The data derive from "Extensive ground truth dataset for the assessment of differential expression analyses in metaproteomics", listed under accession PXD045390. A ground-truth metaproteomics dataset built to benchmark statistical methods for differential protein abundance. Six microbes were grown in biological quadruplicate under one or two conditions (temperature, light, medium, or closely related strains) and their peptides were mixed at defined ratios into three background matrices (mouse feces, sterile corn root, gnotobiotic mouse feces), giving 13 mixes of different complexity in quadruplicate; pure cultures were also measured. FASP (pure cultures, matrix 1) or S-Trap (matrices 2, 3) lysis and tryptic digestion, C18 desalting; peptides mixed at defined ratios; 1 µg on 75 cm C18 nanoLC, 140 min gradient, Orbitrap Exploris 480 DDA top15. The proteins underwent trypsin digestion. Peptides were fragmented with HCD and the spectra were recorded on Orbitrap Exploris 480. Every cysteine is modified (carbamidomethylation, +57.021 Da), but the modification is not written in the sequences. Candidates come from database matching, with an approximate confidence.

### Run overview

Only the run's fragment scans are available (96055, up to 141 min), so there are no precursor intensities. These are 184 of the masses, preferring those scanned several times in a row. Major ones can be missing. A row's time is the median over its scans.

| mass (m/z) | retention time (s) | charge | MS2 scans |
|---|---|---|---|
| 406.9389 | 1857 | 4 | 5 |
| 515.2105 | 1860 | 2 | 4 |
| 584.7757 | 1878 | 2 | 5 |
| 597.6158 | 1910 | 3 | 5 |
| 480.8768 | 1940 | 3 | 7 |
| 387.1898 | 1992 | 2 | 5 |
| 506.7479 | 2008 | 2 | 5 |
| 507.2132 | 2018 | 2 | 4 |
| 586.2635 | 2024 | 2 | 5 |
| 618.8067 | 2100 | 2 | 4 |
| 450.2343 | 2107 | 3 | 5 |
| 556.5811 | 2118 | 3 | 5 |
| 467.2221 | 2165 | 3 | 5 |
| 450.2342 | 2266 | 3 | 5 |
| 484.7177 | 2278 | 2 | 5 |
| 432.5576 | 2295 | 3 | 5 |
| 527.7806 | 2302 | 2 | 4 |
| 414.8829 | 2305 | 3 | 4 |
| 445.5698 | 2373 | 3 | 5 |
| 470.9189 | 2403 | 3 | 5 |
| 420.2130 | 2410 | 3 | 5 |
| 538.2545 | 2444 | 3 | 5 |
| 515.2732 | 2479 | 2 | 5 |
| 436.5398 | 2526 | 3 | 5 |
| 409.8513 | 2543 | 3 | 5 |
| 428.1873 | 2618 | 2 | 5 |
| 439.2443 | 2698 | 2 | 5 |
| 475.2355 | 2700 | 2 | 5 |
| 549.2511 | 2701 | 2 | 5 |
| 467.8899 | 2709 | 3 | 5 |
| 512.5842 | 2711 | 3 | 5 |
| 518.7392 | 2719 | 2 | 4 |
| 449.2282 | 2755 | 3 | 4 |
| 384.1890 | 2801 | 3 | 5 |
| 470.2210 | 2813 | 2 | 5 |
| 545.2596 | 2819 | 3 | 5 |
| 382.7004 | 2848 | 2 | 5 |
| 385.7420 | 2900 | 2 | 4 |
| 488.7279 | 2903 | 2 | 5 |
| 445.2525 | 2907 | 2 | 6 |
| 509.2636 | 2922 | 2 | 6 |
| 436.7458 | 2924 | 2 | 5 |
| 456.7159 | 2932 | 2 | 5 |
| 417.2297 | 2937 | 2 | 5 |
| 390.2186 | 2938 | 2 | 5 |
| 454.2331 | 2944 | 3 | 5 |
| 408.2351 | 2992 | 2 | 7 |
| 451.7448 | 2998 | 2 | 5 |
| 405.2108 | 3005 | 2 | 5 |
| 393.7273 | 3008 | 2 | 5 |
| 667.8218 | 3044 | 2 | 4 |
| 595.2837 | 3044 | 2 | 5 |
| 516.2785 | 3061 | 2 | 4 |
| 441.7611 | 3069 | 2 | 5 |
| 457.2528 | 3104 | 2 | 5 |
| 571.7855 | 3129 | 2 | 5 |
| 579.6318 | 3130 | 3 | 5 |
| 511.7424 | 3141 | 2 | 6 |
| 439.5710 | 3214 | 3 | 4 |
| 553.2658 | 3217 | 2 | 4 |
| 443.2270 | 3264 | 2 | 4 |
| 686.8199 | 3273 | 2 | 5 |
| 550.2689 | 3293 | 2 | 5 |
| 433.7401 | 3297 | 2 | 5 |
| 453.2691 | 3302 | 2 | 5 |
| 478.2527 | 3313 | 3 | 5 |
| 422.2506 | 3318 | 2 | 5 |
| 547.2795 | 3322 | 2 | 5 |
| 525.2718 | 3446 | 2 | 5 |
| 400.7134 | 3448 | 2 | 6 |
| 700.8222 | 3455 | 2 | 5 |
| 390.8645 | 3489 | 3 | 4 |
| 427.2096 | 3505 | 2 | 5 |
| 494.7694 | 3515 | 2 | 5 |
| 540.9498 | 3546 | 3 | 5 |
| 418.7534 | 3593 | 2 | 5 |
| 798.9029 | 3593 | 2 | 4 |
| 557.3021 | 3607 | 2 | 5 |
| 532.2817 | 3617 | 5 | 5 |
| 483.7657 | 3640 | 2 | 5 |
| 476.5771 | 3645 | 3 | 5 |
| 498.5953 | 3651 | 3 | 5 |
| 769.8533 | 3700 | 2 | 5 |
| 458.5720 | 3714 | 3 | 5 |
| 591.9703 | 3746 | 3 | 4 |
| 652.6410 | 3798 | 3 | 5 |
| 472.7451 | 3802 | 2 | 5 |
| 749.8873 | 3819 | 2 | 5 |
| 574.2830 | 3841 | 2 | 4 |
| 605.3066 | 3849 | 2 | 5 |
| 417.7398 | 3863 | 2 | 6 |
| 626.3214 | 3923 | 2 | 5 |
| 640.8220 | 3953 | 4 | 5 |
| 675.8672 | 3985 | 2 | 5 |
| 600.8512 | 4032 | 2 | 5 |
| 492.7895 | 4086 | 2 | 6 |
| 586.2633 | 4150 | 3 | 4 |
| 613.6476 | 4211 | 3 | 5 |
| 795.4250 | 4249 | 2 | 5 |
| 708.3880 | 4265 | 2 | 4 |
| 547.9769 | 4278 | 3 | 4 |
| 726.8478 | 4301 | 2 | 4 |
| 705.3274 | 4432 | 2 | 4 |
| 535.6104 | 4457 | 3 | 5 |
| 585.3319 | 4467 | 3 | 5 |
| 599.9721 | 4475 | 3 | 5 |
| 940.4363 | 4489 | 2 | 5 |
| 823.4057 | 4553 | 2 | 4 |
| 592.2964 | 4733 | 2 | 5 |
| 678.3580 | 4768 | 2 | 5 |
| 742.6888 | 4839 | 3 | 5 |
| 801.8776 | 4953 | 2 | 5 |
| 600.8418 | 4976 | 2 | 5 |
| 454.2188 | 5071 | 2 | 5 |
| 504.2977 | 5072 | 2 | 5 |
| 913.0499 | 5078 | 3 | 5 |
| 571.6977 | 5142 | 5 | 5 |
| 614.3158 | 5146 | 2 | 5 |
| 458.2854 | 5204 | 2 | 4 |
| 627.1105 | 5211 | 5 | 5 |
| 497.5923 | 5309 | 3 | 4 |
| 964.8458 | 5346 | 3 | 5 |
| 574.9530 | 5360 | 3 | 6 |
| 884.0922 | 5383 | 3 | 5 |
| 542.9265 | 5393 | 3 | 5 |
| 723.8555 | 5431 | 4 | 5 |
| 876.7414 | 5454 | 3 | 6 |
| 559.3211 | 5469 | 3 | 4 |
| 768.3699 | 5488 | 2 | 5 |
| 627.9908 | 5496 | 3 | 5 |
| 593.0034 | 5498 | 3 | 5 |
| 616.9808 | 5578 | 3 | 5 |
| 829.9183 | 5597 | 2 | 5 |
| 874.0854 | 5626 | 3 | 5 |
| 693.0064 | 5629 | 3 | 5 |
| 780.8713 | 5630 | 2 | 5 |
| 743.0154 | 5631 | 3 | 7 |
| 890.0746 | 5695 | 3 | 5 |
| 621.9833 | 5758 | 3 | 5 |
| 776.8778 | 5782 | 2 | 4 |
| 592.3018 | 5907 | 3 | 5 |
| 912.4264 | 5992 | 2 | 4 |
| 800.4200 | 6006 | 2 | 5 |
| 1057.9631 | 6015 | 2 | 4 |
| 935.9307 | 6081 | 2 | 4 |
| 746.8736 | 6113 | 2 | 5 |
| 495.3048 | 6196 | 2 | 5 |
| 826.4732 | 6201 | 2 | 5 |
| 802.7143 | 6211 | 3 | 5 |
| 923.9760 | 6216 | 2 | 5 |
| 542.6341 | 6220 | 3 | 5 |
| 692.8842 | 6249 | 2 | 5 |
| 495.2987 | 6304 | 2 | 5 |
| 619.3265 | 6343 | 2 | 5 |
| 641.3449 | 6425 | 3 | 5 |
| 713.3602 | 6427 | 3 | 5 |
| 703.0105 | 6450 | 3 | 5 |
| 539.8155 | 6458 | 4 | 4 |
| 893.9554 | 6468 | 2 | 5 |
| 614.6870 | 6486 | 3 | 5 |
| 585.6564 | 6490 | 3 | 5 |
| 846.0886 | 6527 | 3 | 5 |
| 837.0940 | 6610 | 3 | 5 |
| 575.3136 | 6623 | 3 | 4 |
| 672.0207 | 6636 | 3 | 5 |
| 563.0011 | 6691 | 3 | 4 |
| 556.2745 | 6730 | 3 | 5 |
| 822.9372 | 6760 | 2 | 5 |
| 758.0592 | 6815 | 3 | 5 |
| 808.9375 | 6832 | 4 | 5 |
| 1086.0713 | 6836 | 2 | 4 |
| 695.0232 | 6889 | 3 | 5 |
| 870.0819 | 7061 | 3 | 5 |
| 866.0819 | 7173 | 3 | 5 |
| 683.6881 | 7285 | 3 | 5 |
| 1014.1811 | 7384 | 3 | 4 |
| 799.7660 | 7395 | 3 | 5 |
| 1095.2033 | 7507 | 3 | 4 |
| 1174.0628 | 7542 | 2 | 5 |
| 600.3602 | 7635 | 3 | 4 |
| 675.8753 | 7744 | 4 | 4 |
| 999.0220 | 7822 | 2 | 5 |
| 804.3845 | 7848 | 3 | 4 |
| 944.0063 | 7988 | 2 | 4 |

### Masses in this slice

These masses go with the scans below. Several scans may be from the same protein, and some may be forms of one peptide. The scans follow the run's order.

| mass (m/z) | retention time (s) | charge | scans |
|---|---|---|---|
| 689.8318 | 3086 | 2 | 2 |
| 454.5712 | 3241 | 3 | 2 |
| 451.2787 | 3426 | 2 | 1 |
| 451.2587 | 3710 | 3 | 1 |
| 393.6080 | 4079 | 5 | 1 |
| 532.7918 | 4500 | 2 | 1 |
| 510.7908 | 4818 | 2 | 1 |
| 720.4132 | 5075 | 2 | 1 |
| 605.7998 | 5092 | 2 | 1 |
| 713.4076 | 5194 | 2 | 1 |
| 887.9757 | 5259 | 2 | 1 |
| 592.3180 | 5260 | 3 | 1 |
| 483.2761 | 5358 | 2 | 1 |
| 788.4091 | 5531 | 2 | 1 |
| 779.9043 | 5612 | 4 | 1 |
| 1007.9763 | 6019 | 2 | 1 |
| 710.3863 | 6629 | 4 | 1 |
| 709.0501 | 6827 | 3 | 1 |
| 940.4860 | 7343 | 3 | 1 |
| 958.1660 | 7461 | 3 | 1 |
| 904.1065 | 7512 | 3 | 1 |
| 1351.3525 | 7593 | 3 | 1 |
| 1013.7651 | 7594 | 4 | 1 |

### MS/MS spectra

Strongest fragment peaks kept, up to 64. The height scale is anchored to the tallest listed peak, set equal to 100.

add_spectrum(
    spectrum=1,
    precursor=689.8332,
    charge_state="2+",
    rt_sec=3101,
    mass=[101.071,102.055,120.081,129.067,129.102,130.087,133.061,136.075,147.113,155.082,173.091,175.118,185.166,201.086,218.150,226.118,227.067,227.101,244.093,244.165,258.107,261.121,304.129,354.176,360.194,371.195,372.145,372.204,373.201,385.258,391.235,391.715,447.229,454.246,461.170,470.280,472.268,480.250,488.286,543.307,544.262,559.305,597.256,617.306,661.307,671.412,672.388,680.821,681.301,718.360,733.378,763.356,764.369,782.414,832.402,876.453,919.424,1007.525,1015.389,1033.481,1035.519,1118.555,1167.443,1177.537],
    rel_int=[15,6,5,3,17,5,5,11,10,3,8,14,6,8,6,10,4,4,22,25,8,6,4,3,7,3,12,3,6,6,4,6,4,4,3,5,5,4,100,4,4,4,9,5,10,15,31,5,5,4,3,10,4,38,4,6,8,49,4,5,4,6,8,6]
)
Proposed peptide: unidentified

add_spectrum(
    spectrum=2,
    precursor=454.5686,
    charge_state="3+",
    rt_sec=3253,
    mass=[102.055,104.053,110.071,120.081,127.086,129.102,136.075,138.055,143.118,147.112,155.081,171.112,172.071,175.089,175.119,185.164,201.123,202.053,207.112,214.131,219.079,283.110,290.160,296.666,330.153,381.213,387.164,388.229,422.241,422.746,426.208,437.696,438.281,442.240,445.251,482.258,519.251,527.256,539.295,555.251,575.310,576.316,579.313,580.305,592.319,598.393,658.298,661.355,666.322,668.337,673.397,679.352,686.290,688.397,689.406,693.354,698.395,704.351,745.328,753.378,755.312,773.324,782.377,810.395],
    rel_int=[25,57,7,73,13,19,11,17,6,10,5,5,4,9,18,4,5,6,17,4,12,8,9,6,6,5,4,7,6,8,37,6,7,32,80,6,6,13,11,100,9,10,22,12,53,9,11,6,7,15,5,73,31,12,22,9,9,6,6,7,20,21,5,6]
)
Proposed peptide: GRLDPENPTSFK picked at isotope +1
Match probability: 0.98
Source protein: ATP-binding component of ABC transporter (pRL120226, Q1M4N3, Rhizobium johnstonii)
Assigned peaks:
120.081	Imm-F
442.240	b4
102.055	Imm-E
579.313	y5
129.102	y1-18
668.337	b6
539.295	b5
147.112	y1
290.160	y5^2
693.354	y6
482.258	y4
381.213	y3
782.377	b7
214.131	b2

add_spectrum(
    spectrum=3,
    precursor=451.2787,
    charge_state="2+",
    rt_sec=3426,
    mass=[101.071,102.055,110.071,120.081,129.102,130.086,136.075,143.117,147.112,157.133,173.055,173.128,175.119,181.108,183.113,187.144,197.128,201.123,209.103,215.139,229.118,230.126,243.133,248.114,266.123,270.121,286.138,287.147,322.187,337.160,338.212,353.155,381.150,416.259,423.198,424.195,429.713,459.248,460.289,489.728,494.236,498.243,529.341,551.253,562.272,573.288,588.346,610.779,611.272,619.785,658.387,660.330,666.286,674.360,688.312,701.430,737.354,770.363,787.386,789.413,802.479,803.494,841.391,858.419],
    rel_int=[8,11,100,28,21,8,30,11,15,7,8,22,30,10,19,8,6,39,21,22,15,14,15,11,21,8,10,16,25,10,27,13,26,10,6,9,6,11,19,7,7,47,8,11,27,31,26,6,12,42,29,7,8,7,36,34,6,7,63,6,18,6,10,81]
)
Proposed peptide: VTLQTIAR
Match probability: 0.99
Source protein: LacI family transcriptional regulator (RL3793, Q1MCP7, Rhizobium johnstonii)
Assigned peaks:
201.123	b2
701.430	y6
175.119	y1
588.346	y5
173.128	a2
183.113	b2-18
460.289	y4
802.479	y7
101.071	Imm-Q

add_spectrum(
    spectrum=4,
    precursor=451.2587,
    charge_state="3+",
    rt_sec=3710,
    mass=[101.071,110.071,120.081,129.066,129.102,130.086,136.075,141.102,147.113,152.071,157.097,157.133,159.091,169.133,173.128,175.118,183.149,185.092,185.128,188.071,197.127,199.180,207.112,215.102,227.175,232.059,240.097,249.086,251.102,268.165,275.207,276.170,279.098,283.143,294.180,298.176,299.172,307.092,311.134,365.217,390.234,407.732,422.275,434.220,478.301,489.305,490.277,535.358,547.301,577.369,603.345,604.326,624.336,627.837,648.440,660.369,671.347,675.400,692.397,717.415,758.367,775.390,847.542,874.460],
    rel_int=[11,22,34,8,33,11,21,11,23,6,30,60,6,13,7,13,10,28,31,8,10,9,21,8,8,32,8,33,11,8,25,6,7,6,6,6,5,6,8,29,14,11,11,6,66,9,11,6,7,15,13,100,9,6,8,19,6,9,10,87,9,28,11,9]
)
Proposed peptide: not identified

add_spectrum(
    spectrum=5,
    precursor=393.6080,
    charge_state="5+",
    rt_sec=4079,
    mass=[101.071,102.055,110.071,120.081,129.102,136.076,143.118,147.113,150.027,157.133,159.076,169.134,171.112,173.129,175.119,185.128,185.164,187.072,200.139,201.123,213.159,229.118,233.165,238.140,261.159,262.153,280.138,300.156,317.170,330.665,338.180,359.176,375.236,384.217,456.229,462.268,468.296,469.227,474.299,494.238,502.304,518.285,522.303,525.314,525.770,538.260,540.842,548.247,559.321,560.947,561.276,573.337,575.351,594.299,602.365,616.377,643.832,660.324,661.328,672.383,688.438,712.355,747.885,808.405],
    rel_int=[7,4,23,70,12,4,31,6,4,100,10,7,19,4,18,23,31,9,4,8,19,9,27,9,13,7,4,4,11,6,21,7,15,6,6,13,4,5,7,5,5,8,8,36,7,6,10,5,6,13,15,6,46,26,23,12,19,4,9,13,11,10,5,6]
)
Proposed peptide: VAIDAAHVHLFDAESGRR
Match probability: 0.99
Source protein: ATP-binding component of ABC transporter (pRL120226, Q1M4N3, Rhizobium johnstonii)
Assigned peaks:
120.081	Imm-F
143.118	a2
594.299	y10^2
110.071	Imm-H
338.180	y6^2
643.832	y11^2
171.112	b2
175.119	y1
561.276	y15^3 13C
560.947	y15^3
712.355	y12^2
238.140	y4^2
525.770	y9^2
469.227	y8^2
747.885	y13^2
280.138	internal AAH
300.156	internal AID
102.055	Imm-E

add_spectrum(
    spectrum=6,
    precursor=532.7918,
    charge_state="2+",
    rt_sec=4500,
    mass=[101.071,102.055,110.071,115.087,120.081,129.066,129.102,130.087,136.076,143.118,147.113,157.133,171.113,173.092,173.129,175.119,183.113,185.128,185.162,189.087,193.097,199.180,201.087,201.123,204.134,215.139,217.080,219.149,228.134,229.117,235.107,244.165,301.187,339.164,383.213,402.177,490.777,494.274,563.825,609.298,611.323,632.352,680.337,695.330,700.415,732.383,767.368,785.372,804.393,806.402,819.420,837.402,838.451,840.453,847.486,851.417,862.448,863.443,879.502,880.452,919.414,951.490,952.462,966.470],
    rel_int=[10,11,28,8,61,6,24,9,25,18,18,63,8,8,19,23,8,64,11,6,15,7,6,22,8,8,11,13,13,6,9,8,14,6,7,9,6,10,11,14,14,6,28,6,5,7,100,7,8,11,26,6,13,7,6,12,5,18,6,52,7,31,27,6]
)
Proposed peptide: IAISADTFAR
Match probability: 0.99
Source protein: Serine 3-dehydrogenase (pRL120546, Q1M3R9, Rhizobium johnstonii)
Assigned peaks:
767.368	y7
185.128	b2
157.133	a2
120.081	Imm-F
880.452	y8
951.490	y9
680.337	y6
819.420	b8
175.119	y1
201.123	internal IS
173.129	internal IS-28
609.298	y5
217.080	internal DT
494.274	y4
183.113	internal IS-18
189.087	internal DT-28
862.448	y8-18

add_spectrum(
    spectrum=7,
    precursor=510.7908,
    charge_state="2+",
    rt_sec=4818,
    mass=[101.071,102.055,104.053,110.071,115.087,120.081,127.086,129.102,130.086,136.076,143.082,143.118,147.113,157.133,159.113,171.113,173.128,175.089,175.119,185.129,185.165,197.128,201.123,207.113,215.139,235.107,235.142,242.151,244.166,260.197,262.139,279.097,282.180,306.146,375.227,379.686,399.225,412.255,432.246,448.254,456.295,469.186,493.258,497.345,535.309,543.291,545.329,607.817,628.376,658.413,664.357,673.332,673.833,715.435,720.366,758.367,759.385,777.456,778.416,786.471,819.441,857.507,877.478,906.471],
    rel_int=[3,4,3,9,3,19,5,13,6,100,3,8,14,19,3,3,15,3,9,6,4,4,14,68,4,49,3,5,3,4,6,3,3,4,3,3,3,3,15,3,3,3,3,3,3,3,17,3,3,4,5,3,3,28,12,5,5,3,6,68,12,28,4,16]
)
Proposed peptide: YAAGILGLDK
Match probability: 0.99
Source protein: ATP-binding component of ABC transporter (pRL120226, Q1M4N3, Rhizobium johnstonii)
Assigned peaks:
136.076	Imm-Y
786.471	y8
207.113	a2
235.107	b2
857.507	y9
715.435	y7
545.329	y5
432.246	y4
147.113	y1
129.102	y1-18
143.118	internal GI-28
130.086	y1-17
262.139	y2
242.151	internal AGI
658.413	y6
306.146	b3
375.227	y3
143.082	internal AA
171.113	internal GI
115.087	internal AA-28
399.225	internal LGLD

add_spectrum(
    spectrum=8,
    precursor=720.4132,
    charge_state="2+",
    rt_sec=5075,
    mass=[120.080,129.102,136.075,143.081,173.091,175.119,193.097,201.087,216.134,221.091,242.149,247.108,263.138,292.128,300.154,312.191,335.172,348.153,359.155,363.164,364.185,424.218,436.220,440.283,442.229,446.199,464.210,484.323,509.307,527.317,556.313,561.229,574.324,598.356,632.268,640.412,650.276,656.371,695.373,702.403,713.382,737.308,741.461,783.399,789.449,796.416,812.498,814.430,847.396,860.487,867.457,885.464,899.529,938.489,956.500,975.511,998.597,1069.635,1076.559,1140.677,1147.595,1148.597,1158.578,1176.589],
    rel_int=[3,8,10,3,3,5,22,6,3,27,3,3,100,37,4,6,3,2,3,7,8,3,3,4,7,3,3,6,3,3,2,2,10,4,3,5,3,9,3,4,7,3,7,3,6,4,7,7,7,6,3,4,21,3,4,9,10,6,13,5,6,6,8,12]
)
Proposed peptide: EAVAAVSATGVPIVR
Match probability: 0.99
Source protein: LacI family transcriptional regulator (RL3793, Q1MCP7, Rhizobium johnstonii)
Assigned peaks:
899.529	y9
998.597	y10
741.461	y7
442.229	b5
812.498	y8
1069.635	y11
484.323	y4
201.087	b2
640.412	y6
175.119	y1
1140.677	y12
956.500	b11
300.154	b3
173.091	a2
424.218	b5-18
938.489	b11-18
242.149	internal AVA

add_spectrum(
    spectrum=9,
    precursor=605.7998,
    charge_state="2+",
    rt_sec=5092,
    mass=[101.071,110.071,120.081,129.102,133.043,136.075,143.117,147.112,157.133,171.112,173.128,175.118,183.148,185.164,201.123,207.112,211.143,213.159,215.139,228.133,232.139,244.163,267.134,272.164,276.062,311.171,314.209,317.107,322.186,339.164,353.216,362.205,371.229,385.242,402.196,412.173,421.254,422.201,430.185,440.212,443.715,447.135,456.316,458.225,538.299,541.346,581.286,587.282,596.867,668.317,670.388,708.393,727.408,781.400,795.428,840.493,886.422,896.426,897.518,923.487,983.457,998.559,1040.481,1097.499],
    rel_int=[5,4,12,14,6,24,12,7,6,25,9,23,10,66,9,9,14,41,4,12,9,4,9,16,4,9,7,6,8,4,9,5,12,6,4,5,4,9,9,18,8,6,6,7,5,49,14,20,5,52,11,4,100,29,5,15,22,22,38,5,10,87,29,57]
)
Proposed peptide: LGGSDLSCVFR
Match probability: 0.99
Source protein: ATP-binding component of ABC transporter (pRL120226, Q1M4N3, Rhizobium johnstonii)
Assigned peaks:
1097.499	y10
668.317	y5
781.400	y6
1040.481	y9
171.112	b2
175.118	y1
896.426	y7
581.286	y4
120.081	Imm-F
228.133	b3
143.117	a2
983.457	y8
322.186	y2
133.043	Imm-C(cam)
317.107	internal GGSD
421.254	y3
Apparently also in the isolation window: LVTGIGEPLVGR [z=2] - b2 213.159, y2 232.139, b3 314.209, b4 371.229, y5 541.346, y6 670.388, y7 727.408, y8 840.493, y9 897.518, y10 998.559

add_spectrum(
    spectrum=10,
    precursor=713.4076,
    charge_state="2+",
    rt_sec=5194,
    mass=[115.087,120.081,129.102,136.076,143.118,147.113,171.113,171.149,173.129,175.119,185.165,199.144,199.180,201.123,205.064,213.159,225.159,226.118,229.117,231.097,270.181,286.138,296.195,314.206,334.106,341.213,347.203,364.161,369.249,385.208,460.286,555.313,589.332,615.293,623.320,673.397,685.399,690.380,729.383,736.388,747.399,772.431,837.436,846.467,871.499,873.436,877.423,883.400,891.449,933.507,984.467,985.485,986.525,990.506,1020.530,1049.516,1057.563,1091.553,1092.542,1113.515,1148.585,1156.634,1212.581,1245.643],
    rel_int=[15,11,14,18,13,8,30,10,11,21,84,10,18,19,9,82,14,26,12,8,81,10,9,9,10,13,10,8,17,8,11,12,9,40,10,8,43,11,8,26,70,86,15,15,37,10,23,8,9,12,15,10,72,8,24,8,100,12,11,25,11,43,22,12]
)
Proposed peptide: GLVVADVSPNTVVR
Match probability: 0.99
Source protein: Conserved hypothetical exported protein (RL2527, Q1MGA8, Rhizobium johnstonii)
Assigned peaks:
1057.563	y10
772.431	y7
270.181	b3
986.525	y9
1156.634	y11
685.399	y6
871.499	y8
171.113	b2
175.119	y1
369.249	b4
143.118	a2
555.313	b6
286.138	internal VAD
385.208	internal VVAD
Apparently also in the isolation window: LVTVEEGYPQSSVGTEIATR [z=3] - b2 213.159, b3 314.206, y3 347.203, y4 460.286, y5 589.332, y6 690.380, y7 747.399, y8 846.467, b8 891.449, y10 1020.530, y11 1148.585, y12 1245.643

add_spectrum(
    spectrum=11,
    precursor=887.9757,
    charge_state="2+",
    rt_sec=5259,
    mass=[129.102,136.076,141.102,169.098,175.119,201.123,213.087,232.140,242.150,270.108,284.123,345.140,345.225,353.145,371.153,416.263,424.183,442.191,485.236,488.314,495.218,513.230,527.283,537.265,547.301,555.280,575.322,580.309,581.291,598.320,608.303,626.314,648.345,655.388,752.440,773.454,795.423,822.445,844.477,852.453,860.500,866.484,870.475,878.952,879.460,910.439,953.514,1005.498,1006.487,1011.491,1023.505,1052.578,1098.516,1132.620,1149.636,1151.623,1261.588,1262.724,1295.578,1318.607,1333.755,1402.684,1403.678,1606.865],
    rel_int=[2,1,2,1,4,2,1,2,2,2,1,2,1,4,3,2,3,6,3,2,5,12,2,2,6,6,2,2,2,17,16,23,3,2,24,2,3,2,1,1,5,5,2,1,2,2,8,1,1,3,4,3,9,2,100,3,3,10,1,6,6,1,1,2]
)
Proposed peptide: APDGTALPVSNPPAAALGR
Match probability: 0.99
Source protein: ATP-binding component of ABC transporter (pRL120226, Q1M4N3, Rhizobium johnstonii)
Assigned peaks:
1149.636	y12
752.440	y8
626.314	b7
598.320	a7
608.303	b7-18
513.230	b6
1262.724	y13
953.514	y10
555.280	internal PDGTAL
442.191	b5
1333.755	y14
866.484	y9
495.218	b6-18
175.119	y1
1023.505	b11
1052.578	y11
424.183	b5-18
371.153	internal PDGT
485.236	a6
795.423	y17-17^2
232.140	y2
879.460	p-17^2
270.108	internal PDG
655.388	y7
345.140	internal DGTA
141.102	a2
1606.865	y17
416.263	y4
242.150	internal ALG
1132.620	y12-17
575.322	y12^2
1005.498	b11-18
1006.487	b11-17
213.087	internal PD
852.453	y18^2
284.123	b3
345.225	y3
169.098	b2
Apparently also in the isolation window: ISEQGYSTDFTPQFR [z=2] - b2 201.123, y4 547.301, y5 648.345, y7 910.439, y8 1011.491, y9 1098.516, y10 1261.588, y11 1318.607

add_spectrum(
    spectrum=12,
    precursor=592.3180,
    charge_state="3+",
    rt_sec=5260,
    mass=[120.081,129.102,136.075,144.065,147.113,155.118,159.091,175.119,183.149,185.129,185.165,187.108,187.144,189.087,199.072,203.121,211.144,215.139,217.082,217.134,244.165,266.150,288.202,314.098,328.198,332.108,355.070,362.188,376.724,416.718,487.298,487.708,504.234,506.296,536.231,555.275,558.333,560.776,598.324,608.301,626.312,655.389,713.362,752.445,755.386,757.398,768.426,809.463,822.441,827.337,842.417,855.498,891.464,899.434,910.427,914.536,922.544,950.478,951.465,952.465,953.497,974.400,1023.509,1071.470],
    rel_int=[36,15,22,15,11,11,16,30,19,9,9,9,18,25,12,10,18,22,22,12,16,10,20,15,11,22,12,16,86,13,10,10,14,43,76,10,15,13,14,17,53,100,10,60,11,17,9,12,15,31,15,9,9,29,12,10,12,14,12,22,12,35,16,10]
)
The same neutral mass as scan 11, in a different charge state and at about the same time. The peaks in common include scan 11's b7, b11, y1, y7 and y8.
Proposed peptide: APDGTALPVSNPPAAALGR
Match probability: 0.90
Source protein: ATP-binding component of ABC transporter (pRL120226, Q1M4N3, Rhizobium johnstonii)
Assigned peaks:
655.389	y7
376.724	y8^2
752.445	y8
626.312	b7
175.119	y1
608.301	b7-18
1023.509	b11
822.441	b9
558.333	y6
328.198	y7^2
266.150	internal PPA
555.275	internal PDGTAL
487.298	y5
891.464	b10-18

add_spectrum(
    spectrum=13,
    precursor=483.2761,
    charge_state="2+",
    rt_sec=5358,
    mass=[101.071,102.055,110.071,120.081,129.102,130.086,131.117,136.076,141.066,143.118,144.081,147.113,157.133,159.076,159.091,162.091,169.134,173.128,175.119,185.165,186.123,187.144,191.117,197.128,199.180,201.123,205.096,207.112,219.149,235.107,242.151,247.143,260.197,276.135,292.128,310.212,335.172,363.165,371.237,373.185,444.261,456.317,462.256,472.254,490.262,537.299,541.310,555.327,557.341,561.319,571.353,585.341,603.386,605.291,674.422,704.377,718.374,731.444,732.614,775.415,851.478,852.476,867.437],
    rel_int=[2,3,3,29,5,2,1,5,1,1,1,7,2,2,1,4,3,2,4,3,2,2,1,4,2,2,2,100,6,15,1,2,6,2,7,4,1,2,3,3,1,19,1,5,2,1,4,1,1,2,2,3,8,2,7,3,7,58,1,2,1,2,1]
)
Proposed peptide: SFGAFPVIK
Match probability: 0.99
Source protein: ATP-binding component of ABC transporter (pRL120226, Q1M4N3, Rhizobium johnstonii)
Assigned peaks:
207.112	a2
731.444	y7
120.081	Imm-F
456.317	y4
235.107	b2
603.386	y5
292.128	b3
674.422	y6
147.113	y1
260.197	y2
129.102	y1-18
197.128	internal PV
310.212	internal PVI
373.185	internal GAFP
169.134	internal PV-28
205.096	internal FG
276.135	internal FGA
363.165	b4
130.086	y1-17
335.172	a4

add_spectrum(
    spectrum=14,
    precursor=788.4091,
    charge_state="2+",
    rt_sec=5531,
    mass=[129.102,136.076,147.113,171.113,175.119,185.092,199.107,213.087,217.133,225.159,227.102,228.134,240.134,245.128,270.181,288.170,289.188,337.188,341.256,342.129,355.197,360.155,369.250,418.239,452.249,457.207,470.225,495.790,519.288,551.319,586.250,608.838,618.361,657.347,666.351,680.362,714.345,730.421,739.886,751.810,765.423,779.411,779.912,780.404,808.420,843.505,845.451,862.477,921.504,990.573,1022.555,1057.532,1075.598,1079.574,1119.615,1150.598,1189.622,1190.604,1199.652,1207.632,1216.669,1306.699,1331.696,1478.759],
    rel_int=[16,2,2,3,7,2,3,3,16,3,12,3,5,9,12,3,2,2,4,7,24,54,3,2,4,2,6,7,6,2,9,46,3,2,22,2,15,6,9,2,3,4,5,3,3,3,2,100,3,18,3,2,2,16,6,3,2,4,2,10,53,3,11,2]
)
Proposed peptide: not identified
Some peaks fit a peptide that may have been co-isolated: LGVVQGTLQEVYAAK [z=2] - y1 147.113, b2 171.113, b3 270.181, y3 289.188, b4 369.250, y4 452.249, y5 551.319, y6 680.362, y7 808.420, y8 921.504, y9 1022.555, y10 1079.574, y11 1207.632, y12 1306.699

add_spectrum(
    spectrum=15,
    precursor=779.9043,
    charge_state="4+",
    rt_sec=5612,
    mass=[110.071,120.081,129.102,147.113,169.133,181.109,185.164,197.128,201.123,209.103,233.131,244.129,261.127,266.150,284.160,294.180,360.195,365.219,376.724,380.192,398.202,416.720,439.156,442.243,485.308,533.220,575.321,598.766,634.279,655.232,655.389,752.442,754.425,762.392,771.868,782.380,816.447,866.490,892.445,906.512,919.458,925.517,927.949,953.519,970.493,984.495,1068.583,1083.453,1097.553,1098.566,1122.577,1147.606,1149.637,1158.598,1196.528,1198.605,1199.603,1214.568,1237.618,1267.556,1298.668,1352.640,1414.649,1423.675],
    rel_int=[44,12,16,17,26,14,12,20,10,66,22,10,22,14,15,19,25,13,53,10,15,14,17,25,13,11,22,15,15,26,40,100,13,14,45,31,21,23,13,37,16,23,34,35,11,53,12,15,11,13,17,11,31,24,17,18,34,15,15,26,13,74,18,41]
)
Against scan 11, this peptide measures about 1341.65 Da heavier. The peaks in common include scan 11's y7, y8, y9, y10, y12 and y12^2.
Proposed peptide: GRLDPENPTSFKAPDGTALPVSNPPAAALGR
Match probability: 0.90
Source protein: ATP-binding component of ABC transporter (pRL120226, Q1M4N3, Rhizobium johnstonii)
Assigned peaks:
752.442	y8
984.495	b19^2
376.724	y8^2
655.389	y7
953.519	y10
927.949	b18^2
782.380	b7
1149.637	y12
442.243	b4
866.490	y9
575.321	y12^2
398.202	internal PVSN
1214.568	b11
284.160	internal PVS
266.150	internal PPA
892.445	b17^2
120.081	Imm-F
380.192	internal NPPA
Apparently also in the isolation window: HADDSEPLSMLAFK [z=2] - y1 147.113, b2 209.103, y2 294.180, y3 365.219, b4 439.156, b6 655.232, y8 906.512, b11 1196.528, y11 1237.618, b12 1267.556, y12 1352.640, y13 1423.675

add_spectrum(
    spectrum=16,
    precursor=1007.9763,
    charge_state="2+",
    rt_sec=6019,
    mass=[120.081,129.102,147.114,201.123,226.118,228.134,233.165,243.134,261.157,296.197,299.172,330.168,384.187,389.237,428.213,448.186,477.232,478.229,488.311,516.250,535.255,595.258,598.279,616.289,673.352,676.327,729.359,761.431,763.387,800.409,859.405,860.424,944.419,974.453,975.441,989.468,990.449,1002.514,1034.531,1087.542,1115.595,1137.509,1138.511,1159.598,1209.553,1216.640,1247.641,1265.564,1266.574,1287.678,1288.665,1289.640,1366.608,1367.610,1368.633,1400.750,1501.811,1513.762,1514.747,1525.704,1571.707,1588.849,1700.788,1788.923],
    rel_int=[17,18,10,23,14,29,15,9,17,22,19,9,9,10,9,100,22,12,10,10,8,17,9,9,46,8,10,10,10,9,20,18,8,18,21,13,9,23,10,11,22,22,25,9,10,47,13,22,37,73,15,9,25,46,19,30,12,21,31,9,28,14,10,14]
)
Proposed peptide: unassigned
Some peaks fit a peptide that may have been co-isolated: ISLEGFTGAYDGEPVSENK [z=2] - y1 147.114, b2 201.123, y2 261.157, y4 477.232, y6 673.352, y10 1137.509, y12 1265.564, y13 1366.608

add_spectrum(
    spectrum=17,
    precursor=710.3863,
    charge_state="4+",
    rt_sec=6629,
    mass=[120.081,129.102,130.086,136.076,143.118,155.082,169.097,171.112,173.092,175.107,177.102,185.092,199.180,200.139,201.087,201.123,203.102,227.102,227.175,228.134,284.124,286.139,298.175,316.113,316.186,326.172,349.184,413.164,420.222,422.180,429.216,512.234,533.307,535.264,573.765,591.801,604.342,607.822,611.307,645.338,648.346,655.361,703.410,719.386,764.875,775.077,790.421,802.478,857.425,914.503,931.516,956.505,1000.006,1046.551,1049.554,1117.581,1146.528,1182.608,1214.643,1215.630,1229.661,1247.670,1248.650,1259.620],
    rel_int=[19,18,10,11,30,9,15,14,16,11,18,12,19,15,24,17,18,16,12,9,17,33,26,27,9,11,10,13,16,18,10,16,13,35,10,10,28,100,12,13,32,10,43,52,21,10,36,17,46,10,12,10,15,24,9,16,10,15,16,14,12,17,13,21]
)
Proposed peptide: TTIISPGAVSTELLEHISEKDIQAGTK
Match probability: 0.60
Source protein: Serine 3-dehydrogenase (pRL120546, Q1M3R9, Rhizobium johnstonii), if the peptide is right
Assigned peaks:
298.175	b3-18
129.102	y1-18
203.102	b2
185.092	b2-18
175.107	a2
956.505	y17^2
130.086	y1-17
775.077	y22^3
316.186	b3
1049.554	y19^2
Apparently also in the isolation window: GFPADEVVALASSR [z=2] - y3 349.184, y4 420.222, y5 533.307, y6 604.342, y7 703.410, y8 802.478, y9 931.516, y10 1046.551, y11 1117.581, y12 1214.643

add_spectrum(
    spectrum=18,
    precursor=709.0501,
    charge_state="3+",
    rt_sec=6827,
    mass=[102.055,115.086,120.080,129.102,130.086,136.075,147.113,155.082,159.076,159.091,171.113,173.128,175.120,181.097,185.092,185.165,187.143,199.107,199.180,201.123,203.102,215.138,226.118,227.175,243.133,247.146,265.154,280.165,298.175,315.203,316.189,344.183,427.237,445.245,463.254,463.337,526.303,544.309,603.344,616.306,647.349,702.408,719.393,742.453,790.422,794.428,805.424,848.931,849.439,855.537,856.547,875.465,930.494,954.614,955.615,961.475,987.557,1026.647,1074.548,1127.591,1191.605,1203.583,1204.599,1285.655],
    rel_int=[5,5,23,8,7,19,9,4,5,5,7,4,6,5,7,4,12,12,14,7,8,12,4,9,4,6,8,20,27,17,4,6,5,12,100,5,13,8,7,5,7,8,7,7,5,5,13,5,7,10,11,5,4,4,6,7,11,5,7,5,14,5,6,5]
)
Proposed peptide: TTIISPGAVSTELLEHISEK
Match probability: 0.90
Source protein: Serine 3-dehydrogenase (pRL120546, Q1M3R9, Rhizobium johnstonii)
Assigned peaks:
298.175	b3-18
805.424	y15^2
147.113	y1
203.102	b2
129.102	y1-18
719.393	y13-18^2
849.439	y16^2 13C
130.086	y1-17
185.092	b2-18
848.931	y16^2
1285.655	y11
102.055	Imm-E
316.189	b3

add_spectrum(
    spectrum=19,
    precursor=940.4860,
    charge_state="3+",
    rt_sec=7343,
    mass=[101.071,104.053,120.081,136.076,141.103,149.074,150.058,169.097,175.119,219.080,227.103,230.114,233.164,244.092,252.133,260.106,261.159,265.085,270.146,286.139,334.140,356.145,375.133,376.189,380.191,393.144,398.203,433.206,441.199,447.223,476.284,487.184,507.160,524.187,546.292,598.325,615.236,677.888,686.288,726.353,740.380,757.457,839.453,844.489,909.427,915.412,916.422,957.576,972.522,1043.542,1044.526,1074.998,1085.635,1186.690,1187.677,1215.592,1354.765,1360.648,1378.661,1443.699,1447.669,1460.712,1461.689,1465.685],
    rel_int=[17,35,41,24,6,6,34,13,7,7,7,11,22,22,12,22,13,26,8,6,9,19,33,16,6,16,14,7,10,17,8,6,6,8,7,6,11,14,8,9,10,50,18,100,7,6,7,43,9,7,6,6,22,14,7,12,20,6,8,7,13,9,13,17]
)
Proposed peptide: IPDDISVVGFGDYSPATQISPALTTVR
Match probability: 0.99
Source protein: LacI family transcriptional regulator (RL3793, Q1MCP7, Rhizobium johnstonii)
Assigned peaks:
844.489	y8
757.457	y7
957.576	y9
120.081	Imm-F
136.076	Imm-Y
1085.635	y10
1354.765	y13
839.453	b8
1465.685	b14
101.071	Imm-Q
1186.690	y11
398.203	internal PATQ
677.888	y13^2
1447.669	b14-18
169.097	internal PA
1215.592	b12
252.133	internal PAT-18
230.114	internal TQ
441.199	b4
740.380	b7
1378.661	b13
270.146	internal PAT
476.284	y4
1043.542	b10
175.119	y1
598.325	internal PATQIS
1360.648	b13-18
141.103	internal PA-28

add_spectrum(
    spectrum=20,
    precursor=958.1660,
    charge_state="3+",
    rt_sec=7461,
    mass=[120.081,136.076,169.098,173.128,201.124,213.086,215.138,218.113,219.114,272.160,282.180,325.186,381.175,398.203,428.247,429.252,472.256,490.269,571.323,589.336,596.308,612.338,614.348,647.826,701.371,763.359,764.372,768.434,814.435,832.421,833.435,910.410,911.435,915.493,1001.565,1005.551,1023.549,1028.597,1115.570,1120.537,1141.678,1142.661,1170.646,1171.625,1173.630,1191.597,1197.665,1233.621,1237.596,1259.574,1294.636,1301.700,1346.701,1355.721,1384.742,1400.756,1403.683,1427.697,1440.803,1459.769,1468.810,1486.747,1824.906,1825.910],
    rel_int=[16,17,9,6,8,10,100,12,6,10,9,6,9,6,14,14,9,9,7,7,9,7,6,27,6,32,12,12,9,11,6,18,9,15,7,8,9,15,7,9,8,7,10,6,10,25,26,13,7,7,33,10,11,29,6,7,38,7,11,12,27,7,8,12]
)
Proposed peptide: TVAFAVNEPDDVDINEILFRPTAQPV picked at isotope +2
Match probability: 0.85
Source protein: Serine 3-dehydrogenase (pRL120546, Q1M3R9, Rhizobium johnstonii)
Assigned peaks:
215.138	y2
120.081	Imm-F
1028.597	y9
915.493	y8
768.434	y7
832.421	b8
272.160	b3
490.269	b5
472.256	b5-18
1141.678	y10
201.124	b2
612.338	y6
571.323	b6-18
589.336	b6
325.186	y3-18
173.128	a2
1384.742	y12
398.203	internal PTAQ

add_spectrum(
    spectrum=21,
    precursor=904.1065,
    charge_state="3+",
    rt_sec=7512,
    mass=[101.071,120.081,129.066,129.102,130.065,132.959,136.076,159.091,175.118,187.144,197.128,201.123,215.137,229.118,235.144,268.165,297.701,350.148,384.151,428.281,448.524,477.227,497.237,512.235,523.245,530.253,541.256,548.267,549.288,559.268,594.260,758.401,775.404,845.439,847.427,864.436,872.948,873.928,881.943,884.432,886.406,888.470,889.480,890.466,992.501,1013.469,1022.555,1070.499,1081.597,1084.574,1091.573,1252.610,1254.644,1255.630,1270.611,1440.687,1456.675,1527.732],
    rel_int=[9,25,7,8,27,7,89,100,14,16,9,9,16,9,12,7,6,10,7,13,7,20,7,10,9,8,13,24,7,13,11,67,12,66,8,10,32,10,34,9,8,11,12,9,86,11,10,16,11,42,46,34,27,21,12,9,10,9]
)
Proposed peptide: LTADGTPVEEGLSWYVFSPIAGTDGK
Match probability: 0.90
Source protein: Conserved hypothetical exported protein (RL2527, Q1MGA8, Rhizobium johnstonii)
Assigned peaks:
159.091	Imm-W
136.076	Imm-Y
992.501	y10
758.401	y8
845.439	y9
1091.573	y11
1252.610	b13-18
1254.644	y12
120.081	Imm-F
548.267	y6
477.227	y5
187.144	a2
1070.499	b11
215.137	b2
559.268	b6
541.256	b6-18
1270.611	b13
1013.469	b10
512.235	internal PVEEG
350.148	internal WY
1456.675	b14
201.123	internal LS
884.432	b9
197.128	b2-18
101.071	internal AG-28
229.118	internal VE
1527.732	y14
129.102	y1-18
530.253	y6-18
497.237	internal YVFS
129.066	internal AG
268.165	b3-18

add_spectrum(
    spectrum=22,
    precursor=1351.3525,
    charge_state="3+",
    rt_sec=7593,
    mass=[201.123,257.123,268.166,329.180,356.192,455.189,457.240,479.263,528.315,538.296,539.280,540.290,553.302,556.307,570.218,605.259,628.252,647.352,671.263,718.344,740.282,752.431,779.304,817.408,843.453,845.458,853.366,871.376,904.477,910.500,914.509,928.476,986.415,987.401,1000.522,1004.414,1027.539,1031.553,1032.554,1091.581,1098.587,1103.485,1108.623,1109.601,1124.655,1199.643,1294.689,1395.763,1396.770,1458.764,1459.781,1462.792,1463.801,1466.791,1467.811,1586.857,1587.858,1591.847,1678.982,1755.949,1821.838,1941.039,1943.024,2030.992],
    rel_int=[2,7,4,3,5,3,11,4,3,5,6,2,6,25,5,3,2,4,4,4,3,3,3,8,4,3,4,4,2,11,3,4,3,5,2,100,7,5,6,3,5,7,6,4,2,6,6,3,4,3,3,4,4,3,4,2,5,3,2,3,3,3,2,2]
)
Proposed peptide: TVQQVPVGTPTPPGVQPAPVAPLPSYEQLVPQGGDDTSLD
Match probability: 0.90
Source protein: Conserved hypothetical exported protein (RL2527, Q1MGA8, Rhizobium johnstonii)
Assigned peaks:
1004.414	y10
556.307	b5
910.500	b9
457.240	b4
257.123	internal QQ
1103.485	y11
539.280	b5-17
538.296	b5-18
987.401	y10-17
570.218	internal PQGGDD
356.192	internal VQQ
718.344	internal PSYEQL
268.166	internal APV
479.263	internal PPGVQ
986.415	y10-18
779.304	y8
605.259	internal PSYEQ
455.189	internal PQGGD
329.180	b3
1091.581	b11-17
752.431	b7
528.315	a5
1586.857	b16
201.123	b2

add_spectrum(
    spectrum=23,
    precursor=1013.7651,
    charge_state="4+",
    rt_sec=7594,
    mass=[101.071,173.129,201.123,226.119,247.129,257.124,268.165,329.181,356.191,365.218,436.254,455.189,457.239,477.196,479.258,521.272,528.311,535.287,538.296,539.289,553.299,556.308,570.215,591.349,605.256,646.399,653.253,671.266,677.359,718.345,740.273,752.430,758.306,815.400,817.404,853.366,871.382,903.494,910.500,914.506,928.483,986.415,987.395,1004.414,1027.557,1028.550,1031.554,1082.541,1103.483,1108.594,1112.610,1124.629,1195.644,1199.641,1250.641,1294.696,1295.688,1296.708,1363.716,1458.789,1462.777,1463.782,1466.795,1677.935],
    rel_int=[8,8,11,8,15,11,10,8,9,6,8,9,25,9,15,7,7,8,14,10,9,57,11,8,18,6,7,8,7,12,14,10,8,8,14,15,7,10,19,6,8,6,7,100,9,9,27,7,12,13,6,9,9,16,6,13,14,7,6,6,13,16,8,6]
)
The same neutral mass as scan 22, in a different charge state and at about the same time. The peaks in common include that scan's b2, b3, b4, b5, b7, b9, y10 and y11.
Proposed peptide: TVQQVPVGTPTPPGVQPAPVAPLPSYEQLVPQGGDDTSLD
Match probability: 0.90
Source protein: Conserved hypothetical exported protein (RL2527, Q1MGA8, Rhizobium johnstonii)
Assigned peaks:
1004.414	y10
556.308	b5
457.239	b4
910.500	b9
605.256	internal PSYEQ
479.258	internal PPGVQ
247.129	y2
538.296	b5-18
1108.594	b11
1103.483	y11
257.124	internal QQ
201.123	b2
570.215	internal PQGGDD
268.165	internal APV
752.430	b7
477.196	internal PSYE
455.189	internal PQGGD
553.299	internal PVGTPT
356.191	internal VQQ
329.181	b3
436.254	internal PAPVA
101.071	Imm-Q
226.119	internal QP
173.129	a2
528.311	a5
987.395	y10-17
1458.789	b15
986.415	y10-18
365.218	internal PAPV

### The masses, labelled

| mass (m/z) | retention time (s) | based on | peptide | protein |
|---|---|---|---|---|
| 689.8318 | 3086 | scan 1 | unknown | - |
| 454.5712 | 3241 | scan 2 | GRLDPENPTSFK picked at isotope +1 | ATP-binding component of ABC transporter (Q1M4N3) |
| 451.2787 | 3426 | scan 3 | VTLQTIAR | LacI family transcriptional regulator (Q1MCP7) |
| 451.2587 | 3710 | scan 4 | unknown | - |
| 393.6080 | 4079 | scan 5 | VAIDAAHVHLFDAESGRR | ATP-binding component of ABC transporter (Q1M4N3) |
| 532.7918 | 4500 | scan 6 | IAISADTFAR | Serine 3-dehydrogenase (Q1M3R9) |
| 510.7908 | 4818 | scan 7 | YAAGILGLDK | ATP-binding component of ABC transporter (Q1M4N3) |
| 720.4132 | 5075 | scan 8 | EAVAAVSATGVPIVR | LacI family transcriptional regulator (Q1MCP7) |
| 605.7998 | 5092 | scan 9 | LGGSDLSCVFR | ATP-binding component of ABC transporter (Q1M4N3) |
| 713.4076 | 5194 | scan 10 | GLVVADVSPNTVVR | Conserved hypothetical exported protein (Q1MGA8) |
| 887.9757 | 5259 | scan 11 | APDGTALPVSNPPAAALGR | ATP-binding component of ABC transporter (Q1M4N3) |
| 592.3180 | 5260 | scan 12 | APDGTALPVSNPPAAALGR | ATP-binding component of ABC transporter (Q1M4N3) |
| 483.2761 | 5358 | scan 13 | SFGAFPVIK | ATP-binding component of ABC transporter (Q1M4N3) |
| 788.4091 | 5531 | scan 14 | unknown | - |
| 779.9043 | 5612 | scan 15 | GRLDPENPTSFKAPDGTALPVSNPPAAALGR | ATP-binding component of ABC transporter (Q1M4N3) |
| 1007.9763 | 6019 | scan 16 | unknown | - |
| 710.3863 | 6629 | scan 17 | TTIISPGAVSTELLEHISEKDIQAGTK (uncertain) | Serine 3-dehydrogenase (Q1M3R9), if the peptide is right |
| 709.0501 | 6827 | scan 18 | TTIISPGAVSTELLEHISEK | Serine 3-dehydrogenase (Q1M3R9) |
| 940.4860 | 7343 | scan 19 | IPDDISVVGFGDYSPATQISPALTTVR | LacI family transcriptional regulator (Q1MCP7) |
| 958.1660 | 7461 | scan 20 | TVAFAVNEPDDVDINEILFRPTAQPV picked at isotope +2 | Serine 3-dehydrogenase (Q1M3R9) |
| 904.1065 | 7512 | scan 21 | LTADGTPVEEGLSWYVFSPIAGTDGK | Conserved hypothetical exported protein (Q1MGA8) |
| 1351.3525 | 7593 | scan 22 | TVQQVPVGTPTPPGVQPAPVAPLPSYEQLVPQGGDDTSLD | Conserved hypothetical exported protein (Q1MGA8) |
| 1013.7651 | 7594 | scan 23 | TVQQVPVGTPTPPGVQPAPVAPLPSYEQLVPQGGDDTSLD | Conserved hypothetical exported protein (Q1MGA8) |

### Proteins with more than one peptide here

- Scans 2, 5, 7, 9, 11, 12, 13 and 15: 7 peptides of ATP-binding component of ABC transporter (pRL120226, Q1M4N3, Rhizobium johnstonii). These scans cover residues 12-20, 116-125, 244-274, 312-322 and 335-352 of its 355 residues.
- Scans 3, 8 and 19: 3 peptides of LacI family transcriptional regulator (RL3793, Q1MCP7, Rhizobium johnstonii). These scans cover residues 7-14, 125-139 and 256-282 of its 339 residues.
- Scans 6, 18 and 20: 3 peptides of Serine 3-dehydrogenase (pRL120546, Q1M3R9, Rhizobium johnstonii). These scans cover residues 181-200 and 213-248 of its 248 residues. Scan 17 may belong here too.
- Scans 10, 21, 22 and 23: 3 peptides of Conserved hypothetical exported protein (RL2527, Q1MGA8, Rhizobium johnstonii). These scans cover residues 69-94, 183-196 and 327-366 of its 366 residues.